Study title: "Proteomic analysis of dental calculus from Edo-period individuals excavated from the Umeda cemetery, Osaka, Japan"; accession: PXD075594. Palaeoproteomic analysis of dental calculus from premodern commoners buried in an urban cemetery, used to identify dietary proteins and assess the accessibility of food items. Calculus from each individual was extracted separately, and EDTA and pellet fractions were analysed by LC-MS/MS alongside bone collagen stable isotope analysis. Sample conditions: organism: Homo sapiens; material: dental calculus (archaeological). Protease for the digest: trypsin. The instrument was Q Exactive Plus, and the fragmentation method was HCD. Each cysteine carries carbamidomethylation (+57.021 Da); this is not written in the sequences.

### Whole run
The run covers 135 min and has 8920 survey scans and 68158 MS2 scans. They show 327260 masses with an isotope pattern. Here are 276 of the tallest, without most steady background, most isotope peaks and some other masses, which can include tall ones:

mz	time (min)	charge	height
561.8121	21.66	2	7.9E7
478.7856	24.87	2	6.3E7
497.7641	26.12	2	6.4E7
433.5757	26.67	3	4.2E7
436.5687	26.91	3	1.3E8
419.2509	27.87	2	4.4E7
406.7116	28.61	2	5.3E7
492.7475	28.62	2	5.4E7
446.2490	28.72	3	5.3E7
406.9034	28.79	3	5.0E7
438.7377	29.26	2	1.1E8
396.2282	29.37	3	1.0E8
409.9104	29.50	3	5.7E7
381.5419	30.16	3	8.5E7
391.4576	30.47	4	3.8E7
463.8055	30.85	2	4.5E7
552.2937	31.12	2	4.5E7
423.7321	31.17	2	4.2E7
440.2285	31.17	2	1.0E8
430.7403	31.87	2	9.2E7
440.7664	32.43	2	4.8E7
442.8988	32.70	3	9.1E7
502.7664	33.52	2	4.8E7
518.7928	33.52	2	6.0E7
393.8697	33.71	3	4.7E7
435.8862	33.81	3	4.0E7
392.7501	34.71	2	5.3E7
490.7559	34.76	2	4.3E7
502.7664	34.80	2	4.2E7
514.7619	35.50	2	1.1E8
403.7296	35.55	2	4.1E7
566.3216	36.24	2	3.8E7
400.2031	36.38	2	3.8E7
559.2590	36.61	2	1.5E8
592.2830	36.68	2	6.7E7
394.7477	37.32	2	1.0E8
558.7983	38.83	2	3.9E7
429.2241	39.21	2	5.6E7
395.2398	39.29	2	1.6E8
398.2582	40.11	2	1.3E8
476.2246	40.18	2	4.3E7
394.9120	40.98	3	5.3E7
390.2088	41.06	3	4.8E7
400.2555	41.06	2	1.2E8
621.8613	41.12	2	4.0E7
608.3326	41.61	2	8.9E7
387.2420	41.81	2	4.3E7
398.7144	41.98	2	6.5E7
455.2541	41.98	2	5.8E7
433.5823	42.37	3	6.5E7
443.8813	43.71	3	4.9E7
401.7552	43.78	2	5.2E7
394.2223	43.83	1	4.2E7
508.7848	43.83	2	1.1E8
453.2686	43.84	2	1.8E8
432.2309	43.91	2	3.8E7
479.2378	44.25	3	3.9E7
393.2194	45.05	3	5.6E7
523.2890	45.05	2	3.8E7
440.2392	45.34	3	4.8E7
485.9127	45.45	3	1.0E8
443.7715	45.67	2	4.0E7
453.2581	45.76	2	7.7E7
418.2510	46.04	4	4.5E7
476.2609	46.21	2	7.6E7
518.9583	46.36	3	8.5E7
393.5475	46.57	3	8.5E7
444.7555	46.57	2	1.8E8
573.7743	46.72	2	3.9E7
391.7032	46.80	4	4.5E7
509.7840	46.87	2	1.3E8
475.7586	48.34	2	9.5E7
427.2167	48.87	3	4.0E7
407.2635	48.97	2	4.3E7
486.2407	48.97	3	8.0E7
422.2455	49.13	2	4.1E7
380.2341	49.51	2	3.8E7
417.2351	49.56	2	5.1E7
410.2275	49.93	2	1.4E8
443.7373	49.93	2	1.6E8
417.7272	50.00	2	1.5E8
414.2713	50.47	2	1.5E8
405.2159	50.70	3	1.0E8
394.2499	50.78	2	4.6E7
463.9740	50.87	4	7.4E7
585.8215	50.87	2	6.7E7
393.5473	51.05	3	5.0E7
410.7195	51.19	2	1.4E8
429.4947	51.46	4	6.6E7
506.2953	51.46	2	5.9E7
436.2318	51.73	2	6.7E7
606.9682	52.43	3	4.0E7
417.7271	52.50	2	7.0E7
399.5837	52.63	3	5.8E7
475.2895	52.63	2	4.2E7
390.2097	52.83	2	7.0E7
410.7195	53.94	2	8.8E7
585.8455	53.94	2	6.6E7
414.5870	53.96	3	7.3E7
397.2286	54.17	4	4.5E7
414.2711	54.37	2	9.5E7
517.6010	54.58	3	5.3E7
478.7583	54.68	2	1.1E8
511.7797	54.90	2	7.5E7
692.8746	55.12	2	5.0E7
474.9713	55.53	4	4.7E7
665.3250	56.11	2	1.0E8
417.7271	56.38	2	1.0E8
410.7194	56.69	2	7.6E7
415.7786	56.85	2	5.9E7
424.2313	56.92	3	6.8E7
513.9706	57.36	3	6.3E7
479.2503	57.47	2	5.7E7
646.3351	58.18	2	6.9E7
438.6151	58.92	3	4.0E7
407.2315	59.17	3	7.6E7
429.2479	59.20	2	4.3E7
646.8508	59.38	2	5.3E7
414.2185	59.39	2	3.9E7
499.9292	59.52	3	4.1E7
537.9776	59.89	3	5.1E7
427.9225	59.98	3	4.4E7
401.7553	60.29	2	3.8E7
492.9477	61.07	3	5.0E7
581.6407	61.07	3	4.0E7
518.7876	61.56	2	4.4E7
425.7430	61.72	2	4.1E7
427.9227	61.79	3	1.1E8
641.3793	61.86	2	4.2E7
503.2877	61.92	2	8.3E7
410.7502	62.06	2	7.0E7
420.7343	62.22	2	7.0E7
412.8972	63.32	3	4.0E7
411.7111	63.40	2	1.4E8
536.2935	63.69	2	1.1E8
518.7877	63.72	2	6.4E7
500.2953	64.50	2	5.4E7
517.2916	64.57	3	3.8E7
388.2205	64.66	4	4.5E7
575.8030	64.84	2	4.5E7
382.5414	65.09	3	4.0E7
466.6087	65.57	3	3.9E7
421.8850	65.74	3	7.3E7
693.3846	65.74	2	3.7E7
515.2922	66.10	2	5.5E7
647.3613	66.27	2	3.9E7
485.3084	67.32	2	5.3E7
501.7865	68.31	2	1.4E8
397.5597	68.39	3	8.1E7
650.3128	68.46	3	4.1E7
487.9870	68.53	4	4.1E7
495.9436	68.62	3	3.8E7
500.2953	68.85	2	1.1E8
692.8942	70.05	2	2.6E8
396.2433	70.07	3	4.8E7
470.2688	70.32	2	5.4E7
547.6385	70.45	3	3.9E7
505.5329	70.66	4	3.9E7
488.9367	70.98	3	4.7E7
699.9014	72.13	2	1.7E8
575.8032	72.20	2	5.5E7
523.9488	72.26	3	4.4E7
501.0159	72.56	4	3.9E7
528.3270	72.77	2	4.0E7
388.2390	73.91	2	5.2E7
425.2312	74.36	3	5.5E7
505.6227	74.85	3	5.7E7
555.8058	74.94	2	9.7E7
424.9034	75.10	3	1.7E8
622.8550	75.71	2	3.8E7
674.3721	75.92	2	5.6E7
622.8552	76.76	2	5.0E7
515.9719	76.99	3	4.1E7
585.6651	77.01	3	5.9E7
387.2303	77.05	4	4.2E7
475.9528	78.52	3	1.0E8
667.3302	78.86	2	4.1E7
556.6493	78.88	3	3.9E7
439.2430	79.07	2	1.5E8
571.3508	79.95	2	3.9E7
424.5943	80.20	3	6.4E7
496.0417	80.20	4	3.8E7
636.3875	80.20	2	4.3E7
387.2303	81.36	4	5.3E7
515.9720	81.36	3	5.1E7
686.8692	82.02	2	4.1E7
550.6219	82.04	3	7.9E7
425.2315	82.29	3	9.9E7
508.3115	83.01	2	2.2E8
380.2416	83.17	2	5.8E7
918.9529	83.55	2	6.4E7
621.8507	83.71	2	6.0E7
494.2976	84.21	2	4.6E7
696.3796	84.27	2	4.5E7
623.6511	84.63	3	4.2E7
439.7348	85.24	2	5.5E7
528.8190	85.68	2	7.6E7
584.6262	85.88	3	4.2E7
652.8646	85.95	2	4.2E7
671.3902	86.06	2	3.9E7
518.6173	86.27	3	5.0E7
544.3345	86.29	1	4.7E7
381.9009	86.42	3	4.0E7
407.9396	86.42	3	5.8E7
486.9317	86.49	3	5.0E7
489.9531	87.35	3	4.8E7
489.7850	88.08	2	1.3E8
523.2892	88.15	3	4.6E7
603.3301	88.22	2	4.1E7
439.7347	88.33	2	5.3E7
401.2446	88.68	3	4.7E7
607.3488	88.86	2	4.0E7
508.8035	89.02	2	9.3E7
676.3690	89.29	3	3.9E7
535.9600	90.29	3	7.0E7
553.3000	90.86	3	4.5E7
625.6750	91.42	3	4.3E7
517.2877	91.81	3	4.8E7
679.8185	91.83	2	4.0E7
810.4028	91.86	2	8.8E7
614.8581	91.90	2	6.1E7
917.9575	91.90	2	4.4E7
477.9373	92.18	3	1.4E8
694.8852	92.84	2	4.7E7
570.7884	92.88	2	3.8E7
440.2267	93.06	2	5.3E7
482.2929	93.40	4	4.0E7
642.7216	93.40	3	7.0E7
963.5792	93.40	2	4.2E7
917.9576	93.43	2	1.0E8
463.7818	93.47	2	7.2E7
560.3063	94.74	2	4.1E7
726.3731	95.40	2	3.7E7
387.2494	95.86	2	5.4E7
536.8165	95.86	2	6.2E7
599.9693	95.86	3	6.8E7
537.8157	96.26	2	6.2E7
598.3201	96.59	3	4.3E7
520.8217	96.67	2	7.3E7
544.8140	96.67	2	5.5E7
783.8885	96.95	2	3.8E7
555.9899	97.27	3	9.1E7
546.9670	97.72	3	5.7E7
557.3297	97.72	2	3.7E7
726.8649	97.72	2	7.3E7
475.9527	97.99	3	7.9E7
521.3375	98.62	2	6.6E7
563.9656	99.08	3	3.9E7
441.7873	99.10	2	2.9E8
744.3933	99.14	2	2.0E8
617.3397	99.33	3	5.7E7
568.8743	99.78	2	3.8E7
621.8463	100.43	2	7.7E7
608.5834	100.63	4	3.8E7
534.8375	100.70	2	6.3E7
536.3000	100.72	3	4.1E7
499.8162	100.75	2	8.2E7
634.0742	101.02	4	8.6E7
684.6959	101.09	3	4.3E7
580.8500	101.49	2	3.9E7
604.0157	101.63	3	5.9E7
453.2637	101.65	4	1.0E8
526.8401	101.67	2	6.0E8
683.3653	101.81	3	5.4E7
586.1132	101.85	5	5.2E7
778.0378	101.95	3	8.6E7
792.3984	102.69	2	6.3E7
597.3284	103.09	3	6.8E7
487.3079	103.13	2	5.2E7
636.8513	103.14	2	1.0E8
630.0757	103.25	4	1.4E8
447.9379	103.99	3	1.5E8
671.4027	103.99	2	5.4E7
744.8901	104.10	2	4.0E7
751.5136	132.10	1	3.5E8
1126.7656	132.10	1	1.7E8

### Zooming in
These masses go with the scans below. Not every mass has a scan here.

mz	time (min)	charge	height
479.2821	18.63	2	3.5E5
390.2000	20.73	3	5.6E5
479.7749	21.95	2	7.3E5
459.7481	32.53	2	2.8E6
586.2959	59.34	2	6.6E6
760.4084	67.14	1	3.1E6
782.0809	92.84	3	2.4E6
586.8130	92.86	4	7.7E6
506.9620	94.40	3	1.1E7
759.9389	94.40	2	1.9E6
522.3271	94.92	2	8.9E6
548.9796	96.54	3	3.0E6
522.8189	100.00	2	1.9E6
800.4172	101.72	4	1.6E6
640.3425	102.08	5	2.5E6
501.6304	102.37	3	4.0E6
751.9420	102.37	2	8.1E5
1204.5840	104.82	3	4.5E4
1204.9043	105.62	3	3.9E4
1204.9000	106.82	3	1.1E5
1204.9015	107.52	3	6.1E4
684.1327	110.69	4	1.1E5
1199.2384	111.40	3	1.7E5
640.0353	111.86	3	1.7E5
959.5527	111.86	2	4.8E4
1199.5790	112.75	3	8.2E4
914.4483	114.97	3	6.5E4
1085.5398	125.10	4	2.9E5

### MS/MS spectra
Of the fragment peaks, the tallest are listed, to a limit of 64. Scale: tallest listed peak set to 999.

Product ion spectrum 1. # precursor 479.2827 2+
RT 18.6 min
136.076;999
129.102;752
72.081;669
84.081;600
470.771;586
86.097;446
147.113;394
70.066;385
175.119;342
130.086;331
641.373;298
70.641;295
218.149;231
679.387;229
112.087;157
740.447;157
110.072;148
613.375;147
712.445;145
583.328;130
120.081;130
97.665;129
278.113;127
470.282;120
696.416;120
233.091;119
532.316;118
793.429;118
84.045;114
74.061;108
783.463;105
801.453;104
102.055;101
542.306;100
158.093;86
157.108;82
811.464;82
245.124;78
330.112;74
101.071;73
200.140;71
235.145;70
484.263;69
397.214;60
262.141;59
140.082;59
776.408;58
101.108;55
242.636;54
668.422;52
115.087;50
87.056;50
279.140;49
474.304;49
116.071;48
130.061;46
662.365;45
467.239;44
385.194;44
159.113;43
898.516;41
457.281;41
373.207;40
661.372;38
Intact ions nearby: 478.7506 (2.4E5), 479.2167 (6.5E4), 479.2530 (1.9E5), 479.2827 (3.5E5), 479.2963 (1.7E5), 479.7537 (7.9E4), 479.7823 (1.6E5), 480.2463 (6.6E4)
Peptide matches:
1. RNNVVLSR (0.98)
Peak identities: 72.081 imm. V, 470.771 p-NH3++, 86.097 imm. L/I, 175.119 y1, 679.387 b6-NH3, 112.087 imm. R-NH3, 583.328 b5, 470.282 p-H2O++, 696.416 b6, 801.453 y7, 158.093 y1-NH3, 157.108 y1-H2O, 245.124 y2-NH3, 484.263 b4, 242.636 b4++, 668.422 a6, 87.056 imm. N, 474.304 y4, 467.239 b4-NH3, 385.194 b3, 457.281 y4-NH3

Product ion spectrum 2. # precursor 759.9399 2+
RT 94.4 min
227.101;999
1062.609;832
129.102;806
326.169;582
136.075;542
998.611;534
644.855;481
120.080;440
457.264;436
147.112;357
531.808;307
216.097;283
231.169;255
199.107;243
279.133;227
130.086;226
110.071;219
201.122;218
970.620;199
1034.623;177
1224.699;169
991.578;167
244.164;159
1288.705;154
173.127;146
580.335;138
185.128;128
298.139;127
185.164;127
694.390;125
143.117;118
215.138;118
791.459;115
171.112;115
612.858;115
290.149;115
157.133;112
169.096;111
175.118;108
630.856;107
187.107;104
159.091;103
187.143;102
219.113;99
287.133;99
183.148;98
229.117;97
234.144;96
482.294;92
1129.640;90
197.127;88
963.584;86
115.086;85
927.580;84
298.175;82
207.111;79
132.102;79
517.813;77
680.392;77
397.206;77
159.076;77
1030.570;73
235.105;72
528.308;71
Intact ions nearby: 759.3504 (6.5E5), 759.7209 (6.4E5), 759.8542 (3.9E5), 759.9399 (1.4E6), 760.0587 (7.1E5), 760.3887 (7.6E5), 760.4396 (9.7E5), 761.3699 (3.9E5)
Peptide matches:
1. KFM(ox)RIVSLAPEVI (0.99)
Peak identities: 1062.609 b9, 326.169 int(PEV), 998.611 b9-CH4SO, 644.855 b11++, 120.080 imm. F, 457.264 y4, 531.808 b9++, 231.169 y2, 1224.699 b11-CH4SO, 991.578 b8, 1288.705 b11, 580.335 b10++, 298.139 int(APE), 694.390 b12++, 791.459 b6, 963.584 a8, 927.580 b8-CH4SO, 132.102 y1, 397.206 int(APEV)

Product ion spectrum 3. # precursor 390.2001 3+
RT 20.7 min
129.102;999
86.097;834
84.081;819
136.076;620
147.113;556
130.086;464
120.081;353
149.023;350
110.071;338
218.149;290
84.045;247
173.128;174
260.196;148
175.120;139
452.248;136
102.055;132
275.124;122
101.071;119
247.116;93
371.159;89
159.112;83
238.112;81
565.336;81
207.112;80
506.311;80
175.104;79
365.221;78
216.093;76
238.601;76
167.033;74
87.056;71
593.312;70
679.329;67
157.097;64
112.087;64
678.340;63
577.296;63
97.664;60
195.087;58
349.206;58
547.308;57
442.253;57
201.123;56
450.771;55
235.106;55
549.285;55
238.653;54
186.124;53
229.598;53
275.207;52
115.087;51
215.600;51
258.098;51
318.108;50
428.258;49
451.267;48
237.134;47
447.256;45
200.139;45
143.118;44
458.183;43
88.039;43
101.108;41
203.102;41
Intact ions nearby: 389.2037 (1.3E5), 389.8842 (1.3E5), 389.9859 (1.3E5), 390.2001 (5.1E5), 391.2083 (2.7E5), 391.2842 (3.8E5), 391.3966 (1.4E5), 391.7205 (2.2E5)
Peptide matches:
1. HHNSQLSFAK (0.99)
Peak identities: 129.102 y1-H2O, 86.097 imm. L/I, 84.081 imm. K-NH3, 147.113 y1, 130.086 y1-NH3, 120.081 imm. F, 110.071 imm. H, 218.149 y2, 84.045 imm. Q-NH3, 452.248 y4, 275.124 b2, 101.071 imm. Q, 371.159 b3-H2O, 565.336 y5, 365.221 y3, 238.601 b4++, 87.056 imm. N, 195.087 b3++, 201.123 y2-NH3, 229.598 b4-H2O++, 200.139 y2-H2O, 458.183 b4-H2O, 101.108 imm. K

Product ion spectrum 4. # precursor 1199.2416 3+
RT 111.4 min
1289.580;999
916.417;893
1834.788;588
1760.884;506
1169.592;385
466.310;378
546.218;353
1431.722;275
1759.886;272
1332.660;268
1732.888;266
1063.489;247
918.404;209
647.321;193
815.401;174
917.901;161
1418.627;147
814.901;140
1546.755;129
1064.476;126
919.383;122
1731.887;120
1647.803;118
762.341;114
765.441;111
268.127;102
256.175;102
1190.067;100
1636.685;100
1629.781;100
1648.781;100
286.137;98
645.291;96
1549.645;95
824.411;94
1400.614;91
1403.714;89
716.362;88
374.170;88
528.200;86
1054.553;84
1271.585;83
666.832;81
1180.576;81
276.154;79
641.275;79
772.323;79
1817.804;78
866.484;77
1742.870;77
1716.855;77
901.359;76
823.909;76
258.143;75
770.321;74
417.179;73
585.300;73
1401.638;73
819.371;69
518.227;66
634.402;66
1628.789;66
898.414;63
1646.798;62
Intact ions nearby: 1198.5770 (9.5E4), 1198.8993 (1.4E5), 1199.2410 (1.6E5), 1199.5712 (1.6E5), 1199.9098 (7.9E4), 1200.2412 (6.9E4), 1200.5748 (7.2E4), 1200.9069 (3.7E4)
Peptide matches:
1. RVPLPAMTSTDYVNTIPTSMEPEFPGDEEIEK at M+2 (0.98)
Peak identities: 1289.580 y11, 916.417 y8, 1834.788 y16, 1760.884 b16 M+1, 1169.592 b11, 466.310 b4, 546.218 int(PTSME), 1431.722 b13, 1759.886 b16, 1332.660 b12, 1732.888 a16 M+1, 1063.489 y9, 918.404 y16++ M+1, 647.321 y5, 815.401 b15-NH3++, 917.901 y16++, 1418.627 y12, 814.901 b15-H2O++, 1731.887 a16, 1647.803 b15 M+1, 762.341 y6, 765.441 b7, 268.127 int(PTS-H2O), 256.175 b2, 1636.685 y14, 1629.781 b15-NH3, 286.137 int(PTS), 645.291 y11++, 1549.645 y13, 824.411 b15++ M+1, 1400.614 y12-H2O, 716.362 b13++, 374.170 int(PEF), 1054.553 b10, 1271.585 y11-H2O, 666.832 b12++, 276.154 y2, 641.275 int(PGDEEI), 866.484 b8, 1742.870 b16-NH3, 823.909 b15++, 258.143 y2-H2O, 417.179 int(PTSM), 585.300 b11++, 819.371 y7, 634.402 b6, 1628.789 b15-H2O, 898.414 y8-H2O, 1646.798 b15

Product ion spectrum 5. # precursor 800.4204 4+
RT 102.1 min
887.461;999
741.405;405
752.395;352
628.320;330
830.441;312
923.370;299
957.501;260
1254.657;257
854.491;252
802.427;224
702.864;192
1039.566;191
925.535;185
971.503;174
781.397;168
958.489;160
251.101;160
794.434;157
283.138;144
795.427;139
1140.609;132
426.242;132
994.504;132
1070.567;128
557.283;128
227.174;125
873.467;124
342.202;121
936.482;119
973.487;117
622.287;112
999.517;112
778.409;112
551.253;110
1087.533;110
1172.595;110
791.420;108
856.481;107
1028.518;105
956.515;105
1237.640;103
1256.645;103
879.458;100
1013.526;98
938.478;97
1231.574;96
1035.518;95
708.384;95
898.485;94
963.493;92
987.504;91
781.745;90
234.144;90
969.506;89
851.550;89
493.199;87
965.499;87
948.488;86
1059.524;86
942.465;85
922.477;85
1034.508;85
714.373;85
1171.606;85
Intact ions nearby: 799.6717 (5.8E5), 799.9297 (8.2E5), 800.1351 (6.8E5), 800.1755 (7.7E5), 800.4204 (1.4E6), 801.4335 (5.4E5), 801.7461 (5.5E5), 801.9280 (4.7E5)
Peptide matches:
1. AINDHAADDIRVLVVGNPANTNALIAMHAAK at M+3 (0.70)
2. AINDHAADDIRVLVVGNPAN(deam)TNALIAMHAAK at M+2 (0.15)
The 1 Da shift has two readings: isotope or deamidation.
Peak identities, taking the likeliest candidate: 887.461 b17++, 741.405 y7, 752.395 b14++, 628.320 y6, 830.441 b16++, 923.370 b9, 1254.657 y12, 854.491 y8, 702.864 b13++, 1039.566 y10, 925.535 y9, 971.503 b19++, 781.397 b23+++, 283.138 int(NPA), 1140.609 y11, 426.242 y4, 557.283 y5, 227.174 int(LI), 622.287 b6, 551.253 b5, 1028.518 b20++, 1237.640 y12-NH3, 1171.606 b23++

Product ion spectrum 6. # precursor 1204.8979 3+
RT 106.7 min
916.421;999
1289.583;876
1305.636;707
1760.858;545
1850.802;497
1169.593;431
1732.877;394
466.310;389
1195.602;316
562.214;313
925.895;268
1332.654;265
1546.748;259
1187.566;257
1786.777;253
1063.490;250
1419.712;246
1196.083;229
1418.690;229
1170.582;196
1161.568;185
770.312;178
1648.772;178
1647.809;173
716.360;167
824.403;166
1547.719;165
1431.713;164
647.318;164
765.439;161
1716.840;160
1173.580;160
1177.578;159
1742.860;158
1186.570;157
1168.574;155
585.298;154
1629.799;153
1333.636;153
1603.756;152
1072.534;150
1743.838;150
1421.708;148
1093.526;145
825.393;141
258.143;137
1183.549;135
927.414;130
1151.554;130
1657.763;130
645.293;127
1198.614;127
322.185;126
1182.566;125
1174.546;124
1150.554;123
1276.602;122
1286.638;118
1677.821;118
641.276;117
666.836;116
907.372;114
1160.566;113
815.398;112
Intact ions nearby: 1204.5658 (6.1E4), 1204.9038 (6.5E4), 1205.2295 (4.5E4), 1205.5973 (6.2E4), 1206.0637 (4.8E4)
Peptide matches:
1. RVPLPAMTSTDYVN(deam)TIPTSM(ox)EPEFPGDEEIEK at M+2 (0.90)
Peak identities: 916.421 y8, 1289.583 y11, 1760.858 b16, 1850.802 y16, 1169.593 b11, 1732.877 a16, 466.310 b4, 562.214 int(PTSM(ox)E), 925.895 y16++, 1332.654 b12, 1546.748 b14, 1063.490 y9, 1647.809 b15, 716.360 b13++, 824.403 b15++, 1431.713 b13, 647.318 y5, 765.439 b7, 1742.860 b16-H2O, 585.298 b11++, 1629.799 b15-H2O, 1743.838 b16-NH3, 258.143 y2-H2O, 645.293 y11++, 641.276 int(PGDEEI), 666.836 b12++, 815.398 b15-H2O++

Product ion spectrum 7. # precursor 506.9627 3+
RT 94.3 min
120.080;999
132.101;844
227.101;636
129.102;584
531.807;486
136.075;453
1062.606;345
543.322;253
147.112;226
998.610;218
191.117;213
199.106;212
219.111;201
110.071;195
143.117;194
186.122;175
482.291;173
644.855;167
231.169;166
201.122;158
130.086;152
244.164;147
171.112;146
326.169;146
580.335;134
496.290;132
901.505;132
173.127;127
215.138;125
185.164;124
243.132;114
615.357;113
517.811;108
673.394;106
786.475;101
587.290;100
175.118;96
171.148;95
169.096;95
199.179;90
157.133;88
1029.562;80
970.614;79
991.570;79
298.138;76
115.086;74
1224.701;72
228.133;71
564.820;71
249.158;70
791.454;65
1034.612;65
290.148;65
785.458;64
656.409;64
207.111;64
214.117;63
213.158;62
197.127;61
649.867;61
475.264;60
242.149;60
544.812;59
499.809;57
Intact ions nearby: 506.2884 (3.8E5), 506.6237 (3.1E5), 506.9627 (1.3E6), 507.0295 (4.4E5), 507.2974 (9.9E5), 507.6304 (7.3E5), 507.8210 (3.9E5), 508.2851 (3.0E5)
The same neutral mass as scan 2, in a different charge state and at about the same time. Shared peaks include that scan's b6, b8, b9, b9++, b10++, b11++, y1 and y2.
Peptide matches:
1. KFM(ox)RIVSLAPEVI (0.99)
Peak identities: 120.080 imm. F, 132.101 y1, 531.807 b9++, 1062.606 b9, 998.610 b9-CH4SO, 644.855 b11++, 231.169 y2, 326.169 int(PEV), 580.335 b10++, 496.290 b8++, 991.570 b8, 298.138 int(APE), 1224.701 b11-CH4SO, 791.454 b6, 1034.612 a9, 213.158 y2-H2O

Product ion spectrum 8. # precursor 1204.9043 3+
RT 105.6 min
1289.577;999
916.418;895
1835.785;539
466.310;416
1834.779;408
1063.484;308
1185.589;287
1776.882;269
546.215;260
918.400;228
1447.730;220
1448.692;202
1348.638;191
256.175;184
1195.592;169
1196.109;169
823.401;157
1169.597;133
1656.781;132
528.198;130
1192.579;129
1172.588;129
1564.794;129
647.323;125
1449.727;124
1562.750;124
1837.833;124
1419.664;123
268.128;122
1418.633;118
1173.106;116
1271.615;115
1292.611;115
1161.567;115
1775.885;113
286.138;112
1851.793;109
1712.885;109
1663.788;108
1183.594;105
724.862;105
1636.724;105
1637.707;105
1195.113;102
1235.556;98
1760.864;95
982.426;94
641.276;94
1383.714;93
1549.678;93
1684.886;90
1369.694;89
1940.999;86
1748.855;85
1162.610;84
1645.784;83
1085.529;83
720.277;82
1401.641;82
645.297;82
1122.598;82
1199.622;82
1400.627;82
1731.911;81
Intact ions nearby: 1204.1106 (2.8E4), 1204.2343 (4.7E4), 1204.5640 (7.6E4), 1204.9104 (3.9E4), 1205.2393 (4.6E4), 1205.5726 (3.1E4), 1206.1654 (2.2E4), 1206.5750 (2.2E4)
Peptide matches:
1. RVPLPAM(ox)TSTDYVN(deam)TIPTSMEPEFPGDEEIEK at M+2 (0.85)
Peak identities: 1289.577 y11, 916.418 y8, 1835.785 y16 M+1, 466.310 b4, 1834.779 y16, 1063.484 y9, 1185.589 b11, 1776.882 b16, 1447.730 b13, 1348.638 b12, 256.175 b2, 823.401 b15-H2O++, 647.323 y5, 1562.750 b14, 268.128 int(PTS-H2O), 1418.633 y12, 1161.567 b21++, 286.138 int(PTS), 1712.885 b16-CH4SO, 1663.788 b15, 1636.724 y14, 641.276 int(PGDEEI), 1383.714 b13-CH4SO, 1549.678 y13, 1645.784 b15-H2O, 1401.641 y12-H2O M+1, 645.297 y11++, 1400.627 y12-H2O

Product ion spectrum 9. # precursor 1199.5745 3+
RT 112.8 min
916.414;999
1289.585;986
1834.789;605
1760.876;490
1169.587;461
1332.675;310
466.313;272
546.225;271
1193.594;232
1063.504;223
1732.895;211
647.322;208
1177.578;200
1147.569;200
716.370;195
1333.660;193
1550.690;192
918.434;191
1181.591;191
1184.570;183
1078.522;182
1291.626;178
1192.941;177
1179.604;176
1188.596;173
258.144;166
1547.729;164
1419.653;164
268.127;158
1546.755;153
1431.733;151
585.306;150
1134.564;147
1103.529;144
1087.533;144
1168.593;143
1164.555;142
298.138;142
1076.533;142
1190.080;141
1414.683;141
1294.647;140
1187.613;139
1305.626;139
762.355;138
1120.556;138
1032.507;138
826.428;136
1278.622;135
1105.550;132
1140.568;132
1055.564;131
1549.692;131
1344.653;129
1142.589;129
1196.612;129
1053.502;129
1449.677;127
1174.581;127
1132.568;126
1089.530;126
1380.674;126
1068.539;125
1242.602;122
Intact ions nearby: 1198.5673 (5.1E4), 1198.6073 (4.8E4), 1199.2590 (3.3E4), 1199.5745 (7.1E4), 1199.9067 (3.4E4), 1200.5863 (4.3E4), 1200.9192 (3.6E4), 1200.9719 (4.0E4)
Peptide matches:
1. RVPLPAMTSTDYVN(deam)TIPTSMEPEFPGDEEIEK at M+2 (0.45)
2. RVPLPAMTSTDYVNTIPTSMEPEFPGDEEIEK at M+3 (0.45)
The 1 Da shift has two readings: isotope or deamidation.
Peak identities, taking the likeliest candidate: 916.414 y8, 1289.585 y11, 1834.789 y16, 1760.876 b16, 1169.587 b11, 1332.675 b12, 466.313 b4, 546.225 int(PTSME), 1063.504 y9, 1732.895 a16, 647.322 y5, 716.370 b13++, 1550.690 y13 M+1, 258.144 y2-H2O, 1546.755 b14, 1431.733 b13, 585.306 b11++, 1414.683 b13-NH3, 762.355 y6, 1549.692 y13

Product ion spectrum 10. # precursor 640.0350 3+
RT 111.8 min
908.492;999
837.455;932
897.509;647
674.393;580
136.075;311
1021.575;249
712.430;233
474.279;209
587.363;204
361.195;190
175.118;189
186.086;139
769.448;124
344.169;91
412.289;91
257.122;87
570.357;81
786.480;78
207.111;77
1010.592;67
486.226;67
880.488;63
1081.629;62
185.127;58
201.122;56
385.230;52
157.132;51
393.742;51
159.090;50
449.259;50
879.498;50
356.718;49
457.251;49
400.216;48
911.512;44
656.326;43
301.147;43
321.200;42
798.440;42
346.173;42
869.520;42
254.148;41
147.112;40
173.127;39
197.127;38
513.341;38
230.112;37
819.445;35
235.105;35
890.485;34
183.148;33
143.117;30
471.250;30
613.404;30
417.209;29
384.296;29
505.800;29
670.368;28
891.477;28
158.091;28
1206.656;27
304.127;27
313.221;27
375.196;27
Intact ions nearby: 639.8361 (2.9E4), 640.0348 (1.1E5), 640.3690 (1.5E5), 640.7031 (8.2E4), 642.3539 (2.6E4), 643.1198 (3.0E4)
Peptide matches:
1. KIAVTGAAGQIAYSLLWR (0.99)
Peak identities: 908.492 y7, 837.455 y6, 897.509 b10, 674.393 y5, 136.075 imm. Y, 1021.575 y8, 712.430 b8, 474.279 y3, 587.363 y4, 361.195 y2, 175.118 y1, 186.086 int(GQ), 769.448 b9, 344.169 y2-NH3, 412.289 b4, 257.122 int(AGQ), 570.357 b6, 207.111 int(AY-CO), 1010.592 b11, 880.488 b10-NH3, 1081.629 b12, 185.127 int(IA), 201.122 int(VT), 385.230 b9++, 157.132 int(IA-CO), 159.090 imm. W, 449.259 b10++, 879.498 b10-H2O, 356.718 b8++, 457.251 y3-NH3, 301.147 int(TGAA), 321.200 b7++, 173.127 int(VT-CO), 513.341 b5, 230.112 int(TGA), 819.445 y6-H2O, 235.105 int(AY), 890.485 y7-H2O, 384.296 a4, 505.800 b11++, 158.091 y1-NH3, 1206.656 y10, 313.221 b3

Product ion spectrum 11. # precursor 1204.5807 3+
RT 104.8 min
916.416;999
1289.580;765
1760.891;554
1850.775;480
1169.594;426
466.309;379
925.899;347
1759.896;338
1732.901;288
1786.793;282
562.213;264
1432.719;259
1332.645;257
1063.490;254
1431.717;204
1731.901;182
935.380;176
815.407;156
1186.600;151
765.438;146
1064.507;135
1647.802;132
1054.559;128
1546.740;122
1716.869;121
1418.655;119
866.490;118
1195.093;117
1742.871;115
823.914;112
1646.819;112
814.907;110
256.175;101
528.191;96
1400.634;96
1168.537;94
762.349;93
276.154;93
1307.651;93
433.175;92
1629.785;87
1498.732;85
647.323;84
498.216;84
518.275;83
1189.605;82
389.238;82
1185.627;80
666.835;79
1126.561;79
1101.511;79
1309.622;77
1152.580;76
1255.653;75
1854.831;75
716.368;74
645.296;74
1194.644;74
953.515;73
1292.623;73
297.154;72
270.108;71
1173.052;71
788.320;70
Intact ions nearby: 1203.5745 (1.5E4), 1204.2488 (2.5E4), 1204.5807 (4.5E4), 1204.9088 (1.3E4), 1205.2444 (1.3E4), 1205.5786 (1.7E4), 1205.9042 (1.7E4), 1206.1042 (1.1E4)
Peptide matches:
1. RVPLPAMTSTDYVNTIPTSM(ox)EPEFPGDEEIEK at M+2 (0.75)
2. RVPLPAMTSTDYVNTIP(ox)TSMEPEFPGDEEIEK at M+2 (0.10)
Positional isomers that this scan does not fully resolve.
Peak identities, taking the likeliest candidate: 916.416 y8, 1289.580 y11, 1760.891 b16 M+1, 1850.775 y16, 1169.594 b11, 466.309 b4, 925.899 y16++, 1759.896 b16, 1732.901 a16 M+1, 1786.793 y16-CH4SO, 562.213 int(PTSM(ox)E), 1432.719 b13 M+1, 1332.645 b12, 1063.490 y9, 1431.717 b13, 1731.901 a16, 815.407 b15-NH3++, 765.438 b7, 1054.559 b10, 1546.740 b28++, 1418.655 y12, 866.490 b8, 1742.871 b16-NH3, 823.914 b15++, 1646.819 b15, 814.907 b15-H2O++, 256.175 b2, 528.191 int(PGDEE), 1400.634 y12-H2O, 762.349 y6, 276.154 y2, 433.175 int(PTSM(ox)), 1629.785 b15-NH3, 647.323 y5, 518.275 y4, 389.238 y3, 666.835 b12++, 1152.580 b11-NH3, 716.368 b13++, 645.296 y11++, 953.515 b9, 270.108 int(PGD)

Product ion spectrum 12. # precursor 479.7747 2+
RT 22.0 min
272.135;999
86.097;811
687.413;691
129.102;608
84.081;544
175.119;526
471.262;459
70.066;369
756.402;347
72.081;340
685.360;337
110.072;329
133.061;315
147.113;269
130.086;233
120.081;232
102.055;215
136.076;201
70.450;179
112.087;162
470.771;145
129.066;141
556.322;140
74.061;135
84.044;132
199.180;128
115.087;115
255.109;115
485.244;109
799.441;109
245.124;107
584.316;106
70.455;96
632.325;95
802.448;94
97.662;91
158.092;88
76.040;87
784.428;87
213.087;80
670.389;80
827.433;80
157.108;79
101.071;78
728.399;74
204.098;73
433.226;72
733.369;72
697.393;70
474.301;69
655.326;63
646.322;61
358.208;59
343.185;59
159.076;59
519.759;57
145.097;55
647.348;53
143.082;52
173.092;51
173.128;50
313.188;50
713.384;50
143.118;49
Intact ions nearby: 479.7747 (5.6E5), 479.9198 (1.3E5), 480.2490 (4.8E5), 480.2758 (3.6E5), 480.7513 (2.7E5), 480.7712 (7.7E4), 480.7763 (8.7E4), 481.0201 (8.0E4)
Compared with scan 1, the neutral mass is about 0.98 Da heavier. The peaks in common include scan 1's y1 and y4. Moved by the same mass: scan 1's b4 to 485.244, b5 to 584.316, b6 to 697.393, y7 to 802.448.
Peptide matches:
1. RN(deam)NVVLSR (0.99)
Peak identities: 272.135 b2, 86.097 imm. L/I, 687.413 y6, 175.119 y1, 471.262 p-NH3++, 72.081 imm. V, 112.087 imm. R-NH3, 470.771 p-H2O++, 556.322 a5, 255.109 b2-NH3, 485.244 b4, 245.124 y2-NH3, 584.316 b5, 802.448 y7, 158.092 y1-NH3, 784.428 b7, 670.389 y6-NH3, 157.108 y1-H2O, 697.393 b6, 474.301 y4, 358.208 y3-NH3, 313.188 int(NVV)

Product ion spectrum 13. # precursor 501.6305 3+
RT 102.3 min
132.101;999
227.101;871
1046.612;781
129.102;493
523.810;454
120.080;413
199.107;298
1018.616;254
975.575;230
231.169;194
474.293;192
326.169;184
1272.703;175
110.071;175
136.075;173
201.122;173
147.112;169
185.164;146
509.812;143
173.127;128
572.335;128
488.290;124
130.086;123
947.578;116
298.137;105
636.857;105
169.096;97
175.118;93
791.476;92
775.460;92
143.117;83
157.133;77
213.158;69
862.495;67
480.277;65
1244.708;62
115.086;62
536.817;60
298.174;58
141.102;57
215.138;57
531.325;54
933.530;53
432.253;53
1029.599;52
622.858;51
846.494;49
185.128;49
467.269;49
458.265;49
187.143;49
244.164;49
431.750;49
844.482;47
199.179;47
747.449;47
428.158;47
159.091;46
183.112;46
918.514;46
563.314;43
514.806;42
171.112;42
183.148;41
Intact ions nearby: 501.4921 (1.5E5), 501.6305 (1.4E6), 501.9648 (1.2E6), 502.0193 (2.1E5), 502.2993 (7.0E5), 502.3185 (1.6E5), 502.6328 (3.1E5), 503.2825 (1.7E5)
Compared with scan 2, this peptide measures about 16.00 Da lighter. Shared peaks include that scan's y1 and y2. Shifted by that mass, divided by the ion's charge: scan 2's b6 to 775.460, b8 to 975.575, b9 to 1046.612, b9++ to 523.810, b10++ to 572.335.
Peptide matches:
1. KFMRIVSLAPEVI (0.99)
Peak identities: 132.101 y1, 227.101 int(PE), 1046.612 b9, 523.810 b9++, 120.080 imm. F, 199.107 int(PE-CO), 1018.616 a9, 975.575 b8, 231.169 y2, 326.169 int(PEV), 1272.703 b11, 201.122 int(SL), 173.127 int(SL-CO), 572.335 b10++, 488.290 b8++, 947.578 a8, 298.137 int(APE), 636.857 b11++, 169.096 int(AP), 775.460 b6, 157.133 int(LA-CO), 213.158 y2-H2O, 862.495 b7, 1244.708 a11, 141.102 int(AP-CO), 432.253 b7++ M+1, 185.128 int(LA), 431.750 b7++, 844.482 b7-H2O, 183.112 int(SL-H2O), 563.314 b4, 514.806 b9-H2O++

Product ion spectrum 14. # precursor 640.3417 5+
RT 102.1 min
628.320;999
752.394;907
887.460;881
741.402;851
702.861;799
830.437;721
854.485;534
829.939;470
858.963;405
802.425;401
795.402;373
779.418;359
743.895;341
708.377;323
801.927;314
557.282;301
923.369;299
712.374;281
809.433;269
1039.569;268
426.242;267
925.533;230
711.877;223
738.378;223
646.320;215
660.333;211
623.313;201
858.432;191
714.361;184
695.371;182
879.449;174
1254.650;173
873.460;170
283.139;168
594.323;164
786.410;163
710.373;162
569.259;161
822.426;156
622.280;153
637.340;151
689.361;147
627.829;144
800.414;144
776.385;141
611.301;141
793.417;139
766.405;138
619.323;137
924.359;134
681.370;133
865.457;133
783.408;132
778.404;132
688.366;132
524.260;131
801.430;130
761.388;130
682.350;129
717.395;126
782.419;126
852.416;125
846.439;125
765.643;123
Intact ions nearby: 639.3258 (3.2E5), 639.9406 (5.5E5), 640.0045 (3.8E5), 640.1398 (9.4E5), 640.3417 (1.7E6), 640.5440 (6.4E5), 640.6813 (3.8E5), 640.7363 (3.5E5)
Peptide matches:
1. AINDHAADDIRVLVVGNPANTNALIAMHAAK at M+2 (0.99)
Peak identities: 628.320 y6, 752.394 b14++, 887.460 b17++, 741.402 y7, 702.861 b13++, 830.437 b16++, 854.485 y8, 802.425 b15++ M+1, 801.927 b15++, 557.282 y5, 923.369 b9, 712.374 y14++ M+1, 1039.569 y10, 426.242 y4, 925.533 y9, 711.877 y14++, 646.320 b12++, 1254.650 y12, 283.139 int(NPA), 627.829 y12++, 611.301 y6-NH3, 793.417 b15-NH3++, 619.323 y12-NH3++

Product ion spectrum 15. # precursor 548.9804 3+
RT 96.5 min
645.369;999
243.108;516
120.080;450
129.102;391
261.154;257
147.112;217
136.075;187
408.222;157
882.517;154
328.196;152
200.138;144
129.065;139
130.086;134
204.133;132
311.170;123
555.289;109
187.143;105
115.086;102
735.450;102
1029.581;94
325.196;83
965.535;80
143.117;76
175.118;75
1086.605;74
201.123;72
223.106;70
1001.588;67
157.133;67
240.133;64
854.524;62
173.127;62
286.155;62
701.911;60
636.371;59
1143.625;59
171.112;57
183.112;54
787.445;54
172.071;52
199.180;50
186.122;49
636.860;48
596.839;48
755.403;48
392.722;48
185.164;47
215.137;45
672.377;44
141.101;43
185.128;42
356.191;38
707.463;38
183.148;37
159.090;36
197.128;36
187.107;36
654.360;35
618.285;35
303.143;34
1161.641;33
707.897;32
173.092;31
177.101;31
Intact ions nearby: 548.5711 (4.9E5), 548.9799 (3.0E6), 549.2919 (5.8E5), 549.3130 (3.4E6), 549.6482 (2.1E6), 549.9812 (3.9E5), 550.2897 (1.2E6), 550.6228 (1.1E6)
Peptide matches:
1. AGNIPARPITVFFGGK (0.99)
Peak identities: 645.369 y12++, 243.108 b3, 120.080 imm. F, 129.102 y1-H2O, 261.154 y3, 147.112 y1, 408.222 y4, 328.196 a4, 129.065 b2, 130.086 y1-NH3, 204.133 y2, 555.289 y5, 187.143 int(IT-CO), 325.196 int(PAR), 965.535 y9, 201.123 int(TV), 173.127 int(TV-CO), 701.911 y13++, 183.112 int(TV-H2O), 787.445 y15++, 172.071 int(GN), 186.122 y2-H2O, 636.860 y12-NH3++, 596.839 y11++, 755.403 y7, 215.137 int(IT), 356.191 b4, 197.128 int(IT-H2O), 187.107 y2-NH3, 654.360 y6

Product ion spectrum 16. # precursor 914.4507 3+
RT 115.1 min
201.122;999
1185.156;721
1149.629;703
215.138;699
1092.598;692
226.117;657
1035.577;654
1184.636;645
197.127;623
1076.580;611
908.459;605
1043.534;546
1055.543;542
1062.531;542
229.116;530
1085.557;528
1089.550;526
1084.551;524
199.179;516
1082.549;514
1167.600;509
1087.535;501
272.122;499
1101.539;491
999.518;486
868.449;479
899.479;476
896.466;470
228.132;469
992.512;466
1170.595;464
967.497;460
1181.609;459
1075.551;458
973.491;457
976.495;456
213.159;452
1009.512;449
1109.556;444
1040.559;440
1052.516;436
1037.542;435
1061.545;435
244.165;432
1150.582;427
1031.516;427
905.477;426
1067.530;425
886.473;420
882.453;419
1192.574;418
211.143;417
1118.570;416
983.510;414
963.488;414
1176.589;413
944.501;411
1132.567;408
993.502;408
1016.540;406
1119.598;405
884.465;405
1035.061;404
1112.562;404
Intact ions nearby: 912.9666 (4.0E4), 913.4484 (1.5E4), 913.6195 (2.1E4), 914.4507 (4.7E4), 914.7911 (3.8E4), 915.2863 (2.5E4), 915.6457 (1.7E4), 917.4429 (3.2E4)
Peptide matches: not identified

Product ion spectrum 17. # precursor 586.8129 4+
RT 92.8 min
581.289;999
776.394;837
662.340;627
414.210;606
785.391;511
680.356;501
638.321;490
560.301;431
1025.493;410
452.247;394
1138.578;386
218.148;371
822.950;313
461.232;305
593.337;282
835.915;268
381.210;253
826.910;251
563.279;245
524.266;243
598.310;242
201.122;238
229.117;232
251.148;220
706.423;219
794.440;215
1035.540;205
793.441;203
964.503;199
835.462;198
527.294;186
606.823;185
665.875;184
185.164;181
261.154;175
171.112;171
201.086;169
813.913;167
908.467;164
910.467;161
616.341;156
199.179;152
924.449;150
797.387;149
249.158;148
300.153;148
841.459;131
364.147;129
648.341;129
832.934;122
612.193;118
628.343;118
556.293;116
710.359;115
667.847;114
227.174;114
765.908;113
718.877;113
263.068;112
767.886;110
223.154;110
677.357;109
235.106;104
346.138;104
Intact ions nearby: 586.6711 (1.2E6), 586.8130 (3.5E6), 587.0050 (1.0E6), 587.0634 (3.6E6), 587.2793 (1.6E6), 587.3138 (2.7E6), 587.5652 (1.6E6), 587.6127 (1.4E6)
Peptide matches:
1. YLHLTGRPQEQIDLVEAYAK (0.99)
Peak identities: 581.289 y5, 776.394 b13++, 662.340 b11++, 414.210 b3, 680.356 y6, 452.247 y4, 218.148 y2, 381.210 y3, 563.279 y5-H2O, 598.310 b10++, 201.122 y2-NH3, 229.117 int(ID), 251.148 int(LH), 793.441 y7, 527.294 b4, 201.086 int(EA), 908.467 y8, 249.158 a2, 300.153 int(VEA), 841.459 b7, 364.147 int(EAY), 832.934 b14++, 628.343 b5, 718.877 b12++, 767.886 b13-NH3++, 223.154 int(LH-CO), 235.106 int(AY), 346.138 int(EAY-H2O)

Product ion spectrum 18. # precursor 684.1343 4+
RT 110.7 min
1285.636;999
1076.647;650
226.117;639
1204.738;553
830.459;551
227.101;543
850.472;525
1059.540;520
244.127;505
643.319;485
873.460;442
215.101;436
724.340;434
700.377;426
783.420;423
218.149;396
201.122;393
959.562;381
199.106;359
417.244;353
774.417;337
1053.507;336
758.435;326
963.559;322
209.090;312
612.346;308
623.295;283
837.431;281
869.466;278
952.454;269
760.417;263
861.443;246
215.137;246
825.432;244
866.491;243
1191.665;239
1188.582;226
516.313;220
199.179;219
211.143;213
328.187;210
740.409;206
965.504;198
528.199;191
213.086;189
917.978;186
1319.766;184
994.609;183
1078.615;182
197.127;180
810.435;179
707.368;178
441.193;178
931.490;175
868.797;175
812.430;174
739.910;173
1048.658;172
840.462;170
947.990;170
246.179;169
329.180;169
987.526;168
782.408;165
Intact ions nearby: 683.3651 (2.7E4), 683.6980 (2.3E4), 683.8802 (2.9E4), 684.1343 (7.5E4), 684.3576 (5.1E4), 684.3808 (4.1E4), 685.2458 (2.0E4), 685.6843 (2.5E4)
Peptide matches:
1. KDPITVRPADLLKPEWDELVAQAK at M+1 (0.99)
Peak identities: 1285.636 y11, 226.117 b2-H2O, 830.459 y22+++, 227.101 b2-NH3, 1059.540 y9, 244.127 b2, 643.319 y11++, 873.460 y8, 218.149 y2, 201.122 y2-NH3, 417.244 y4, 758.435 y7, 760.417 y20+++, 1188.582 y10, 516.313 y5, 1319.766 b12, 707.368 y12++, 868.797 y23+++, 329.180 y3-NH3

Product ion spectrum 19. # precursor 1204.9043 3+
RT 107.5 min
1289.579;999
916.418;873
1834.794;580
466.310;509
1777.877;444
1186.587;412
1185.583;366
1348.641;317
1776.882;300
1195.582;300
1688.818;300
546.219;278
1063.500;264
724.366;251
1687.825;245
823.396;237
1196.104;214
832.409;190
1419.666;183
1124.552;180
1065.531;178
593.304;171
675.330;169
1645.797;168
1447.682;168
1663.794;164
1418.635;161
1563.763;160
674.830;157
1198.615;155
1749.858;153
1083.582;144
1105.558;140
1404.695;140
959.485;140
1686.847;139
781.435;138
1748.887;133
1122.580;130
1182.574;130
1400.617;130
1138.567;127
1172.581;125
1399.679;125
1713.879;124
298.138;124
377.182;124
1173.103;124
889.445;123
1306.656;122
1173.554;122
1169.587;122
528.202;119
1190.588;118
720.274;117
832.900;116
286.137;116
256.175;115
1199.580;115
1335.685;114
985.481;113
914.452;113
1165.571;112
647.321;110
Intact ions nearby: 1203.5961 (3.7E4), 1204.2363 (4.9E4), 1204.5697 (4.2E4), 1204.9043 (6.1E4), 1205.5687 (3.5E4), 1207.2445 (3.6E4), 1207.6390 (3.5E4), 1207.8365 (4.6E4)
Peptide matches:
1. RVPLPAM(ox)TSTDYVN(deam)TIPTSMEPEFPGDEEIEK at M+2 (0.85)
Peak identities: 1289.579 y11, 916.418 y8, 1834.794 y16, 466.310 b4, 1777.877 b16 M+1, 1186.587 b11 M+1, 1185.583 b11, 1348.641 b12, 1776.882 b16, 546.219 int(PTSME), 1063.500 y9, 724.366 b13++, 823.396 b15-H2O++, 832.409 b15++, 593.304 b11++, 675.330 b12++ M+1, 1645.797 b15-H2O, 1663.794 b15, 1418.635 y12, 674.830 b12++, 781.435 b7, 1748.887 a16, 1400.617 y12-H2O, 286.137 int(PTS), 256.175 b2, 647.321 y5

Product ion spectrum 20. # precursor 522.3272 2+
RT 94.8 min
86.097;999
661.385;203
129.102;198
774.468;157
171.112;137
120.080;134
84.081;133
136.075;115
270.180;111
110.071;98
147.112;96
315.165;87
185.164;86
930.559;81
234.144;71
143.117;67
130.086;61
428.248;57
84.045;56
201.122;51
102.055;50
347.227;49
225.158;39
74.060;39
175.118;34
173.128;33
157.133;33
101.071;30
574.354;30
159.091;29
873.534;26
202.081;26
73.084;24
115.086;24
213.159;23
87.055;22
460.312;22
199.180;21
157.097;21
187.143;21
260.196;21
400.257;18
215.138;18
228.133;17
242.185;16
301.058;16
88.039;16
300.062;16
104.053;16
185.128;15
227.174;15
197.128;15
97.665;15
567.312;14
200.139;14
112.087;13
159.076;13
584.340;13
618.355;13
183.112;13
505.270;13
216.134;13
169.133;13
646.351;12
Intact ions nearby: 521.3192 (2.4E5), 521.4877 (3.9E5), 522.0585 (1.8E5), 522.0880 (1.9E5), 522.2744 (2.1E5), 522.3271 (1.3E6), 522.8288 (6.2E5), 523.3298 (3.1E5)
Peptide matches:
1. LGVISNLLSK (0.99)
Peak identities: 86.097 imm. L/I, 661.385 y6, 129.102 y1-H2O, 774.468 y7, 171.112 b2, 84.081 imm. K-NH3, 270.180 b3, 147.112 y1, 315.165 int(ISN), 185.164 int(VI-CO), 930.559 y9, 234.144 y2, 143.117 a2, 130.086 y1-NH3, 428.248 int(ISNL), 201.122 int(IS), 347.227 y3, 173.128 int(IS-CO), 574.354 y5, 873.534 y8, 202.081 int(SN), 213.159 int(VI), 87.055 imm. N, 460.312 y4, 199.180 int(LL-CO), 157.097 int(GV), 228.133 int(NL), 242.185 a3, 227.174 int(LL), 567.312 b6-NH3, 200.139 int(NL-CO), 584.340 b6, 183.112 int(IS-H2O), 216.134 y2-H2O

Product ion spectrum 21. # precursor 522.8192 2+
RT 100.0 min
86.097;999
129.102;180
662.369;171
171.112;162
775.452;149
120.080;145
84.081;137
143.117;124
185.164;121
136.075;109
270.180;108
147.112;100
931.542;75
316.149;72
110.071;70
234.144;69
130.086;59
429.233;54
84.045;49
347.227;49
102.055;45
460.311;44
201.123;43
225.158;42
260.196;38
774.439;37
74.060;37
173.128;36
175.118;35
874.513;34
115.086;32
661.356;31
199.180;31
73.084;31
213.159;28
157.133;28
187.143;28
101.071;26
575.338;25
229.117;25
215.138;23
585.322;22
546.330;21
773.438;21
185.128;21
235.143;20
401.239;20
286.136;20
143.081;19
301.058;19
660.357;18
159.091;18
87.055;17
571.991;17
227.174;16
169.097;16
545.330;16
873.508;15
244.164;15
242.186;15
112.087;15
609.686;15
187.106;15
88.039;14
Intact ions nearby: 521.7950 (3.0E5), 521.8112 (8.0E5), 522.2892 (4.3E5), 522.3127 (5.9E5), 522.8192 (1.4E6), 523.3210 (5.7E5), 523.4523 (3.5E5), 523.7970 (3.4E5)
Against scan 20, the neutral mass is about 0.98 Da heavier. The peaks in common include that scan's b2, b3, y1, y2, y3 and y4. Moved by the same mass: that scan's b6 to 585.322, y5 to 575.338, y6 to 662.369, y7 to 775.452, y8 to 874.513.
Peptide matches:
1. LGVISN(deam)LLSK (0.99)
Peak identities: 86.097 imm. L/I, 129.102 y1-H2O, 662.369 y6, 171.112 b2, 775.452 y7, 84.081 imm. K-NH3, 143.117 a2, 185.164 int(VI-CO), 270.180 b3, 147.112 y1, 931.542 y9, 316.149 int(ISN(deam)), 234.144 y2, 130.086 y1-NH3, 429.233 int(ISN(deam)L), 347.227 y3, 460.311 y4, 201.123 int(IS), 173.128 int(IS-CO), 874.513 y8, 199.180 int(LL-CO), 213.159 int(VI), 575.338 y5, 229.117 int(N(deam)L), 585.322 b6, 227.174 int(LL), 242.186 a3

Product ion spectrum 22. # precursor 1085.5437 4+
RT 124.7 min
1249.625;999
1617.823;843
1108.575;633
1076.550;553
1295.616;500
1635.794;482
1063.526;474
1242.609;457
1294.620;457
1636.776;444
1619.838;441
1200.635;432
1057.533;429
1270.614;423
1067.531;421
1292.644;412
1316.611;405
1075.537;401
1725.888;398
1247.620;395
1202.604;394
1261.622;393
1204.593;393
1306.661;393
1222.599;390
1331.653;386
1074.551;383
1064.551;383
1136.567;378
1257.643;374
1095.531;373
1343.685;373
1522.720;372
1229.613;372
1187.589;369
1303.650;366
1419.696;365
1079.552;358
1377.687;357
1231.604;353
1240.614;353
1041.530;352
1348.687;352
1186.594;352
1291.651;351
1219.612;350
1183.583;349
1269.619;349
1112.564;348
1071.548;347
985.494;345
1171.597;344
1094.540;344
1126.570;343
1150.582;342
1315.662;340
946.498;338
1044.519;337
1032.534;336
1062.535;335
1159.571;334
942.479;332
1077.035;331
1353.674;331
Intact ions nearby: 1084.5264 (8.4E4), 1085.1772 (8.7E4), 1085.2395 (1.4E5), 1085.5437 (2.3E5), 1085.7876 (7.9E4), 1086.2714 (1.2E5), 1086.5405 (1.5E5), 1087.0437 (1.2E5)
Peptide matches: unknown

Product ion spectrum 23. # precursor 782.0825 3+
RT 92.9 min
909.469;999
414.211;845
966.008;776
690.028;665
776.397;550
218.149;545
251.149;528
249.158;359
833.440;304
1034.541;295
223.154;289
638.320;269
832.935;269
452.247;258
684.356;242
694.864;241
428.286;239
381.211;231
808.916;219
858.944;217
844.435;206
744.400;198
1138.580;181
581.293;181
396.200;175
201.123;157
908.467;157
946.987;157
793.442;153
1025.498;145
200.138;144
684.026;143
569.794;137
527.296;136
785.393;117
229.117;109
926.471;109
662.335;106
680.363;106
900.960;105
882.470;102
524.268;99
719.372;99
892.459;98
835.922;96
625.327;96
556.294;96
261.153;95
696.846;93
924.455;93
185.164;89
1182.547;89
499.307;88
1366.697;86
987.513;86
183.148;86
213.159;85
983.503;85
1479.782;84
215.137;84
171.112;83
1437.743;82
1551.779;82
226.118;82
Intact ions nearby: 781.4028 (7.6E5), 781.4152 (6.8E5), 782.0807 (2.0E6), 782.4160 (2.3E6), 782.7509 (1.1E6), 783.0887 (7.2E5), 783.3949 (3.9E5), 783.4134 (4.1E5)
The same neutral mass as scan 17, at another charge and at about the same time. Recurring here: scan 17's b14++, y2, y3, y4, y5, y6, y7 and y8.
Peptide matches:
1. YLHLTGRPQEQIDLVEAYAK (0.99)
Peak identities: 909.469 y16++, 414.211 b3, 966.008 y17++, 690.028 y18+++, 776.397 b13++, 218.149 y2, 251.149 int(LH), 249.158 a2, 833.440 b14++ M+1, 1034.541 y18++, 223.154 int(LH-CO), 832.935 b14++, 452.247 y4, 381.211 y3, 858.944 y15++, 581.293 y5, 396.200 b3-H2O, 201.123 y2-NH3, 908.467 y8, 946.987 b16++, 793.442 y7, 200.138 y2-H2O, 527.296 b4, 229.117 int(ID), 662.335 b11++, 680.363 y6, 900.960 y16-NH3++, 882.470 b15++, 185.164 int(LV-CO), 213.159 int(LV), 215.137 int(LT), 1551.779 b13, 226.118 int(PQ)

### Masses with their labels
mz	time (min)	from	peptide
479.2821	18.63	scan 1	RNNVVLSR
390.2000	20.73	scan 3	HHNSQLSFAK
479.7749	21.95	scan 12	RN(deam)NVVLSR
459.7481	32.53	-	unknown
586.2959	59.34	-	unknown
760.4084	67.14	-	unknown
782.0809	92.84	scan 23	YLHLTGRPQEQIDLVEAYAK
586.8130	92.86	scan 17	YLHLTGRPQEQIDLVEAYAK
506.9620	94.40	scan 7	KFM(ox)RIVSLAPEVI
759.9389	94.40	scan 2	KFM(ox)RIVSLAPEVI
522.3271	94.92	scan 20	LGVISNLLSK
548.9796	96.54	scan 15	AGNIPARPITVFFGGK
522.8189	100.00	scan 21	LGVISN(deam)LLSK
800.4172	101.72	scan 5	AINDHAADDIRVLVVGNPANTNALIAMHAAK at M+3 (uncertain)
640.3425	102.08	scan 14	AINDHAADDIRVLVVGNPANTNALIAMHAAK at M+2
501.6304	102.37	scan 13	KFMRIVSLAPEVI
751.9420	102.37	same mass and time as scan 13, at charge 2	KFMRIVSLAPEVI
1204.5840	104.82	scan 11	RVPLPAMTSTDYVNTIPTSM(ox)EPEFPGDEEIEK at M+2 (site uncertain)
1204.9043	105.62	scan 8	RVPLPAM(ox)TSTDYVN(deam)TIPTSMEPEFPGDEEIEK at M+2
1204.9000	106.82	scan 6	RVPLPAMTSTDYVN(deam)TIPTSM(ox)EPEFPGDEEIEK at M+2
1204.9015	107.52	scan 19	RVPLPAM(ox)TSTDYVN(deam)TIPTSMEPEFPGDEEIEK at M+2
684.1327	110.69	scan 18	KDPITVRPADLLKPEWDELVAQAK at M+1
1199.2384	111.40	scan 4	RVPLPAMTSTDYVNTIPTSMEPEFPGDEEIEK at M+2
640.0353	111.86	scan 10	KIAVTGAAGQIAYSLLWR
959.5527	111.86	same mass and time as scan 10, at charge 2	KIAVTGAAGQIAYSLLWR
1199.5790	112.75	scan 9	RVPLPAMTSTDYVN(deam)TIPTSMEPEFPGDEEIEK at M+2 (uncertain)
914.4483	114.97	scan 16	unknown
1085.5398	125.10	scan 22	unknown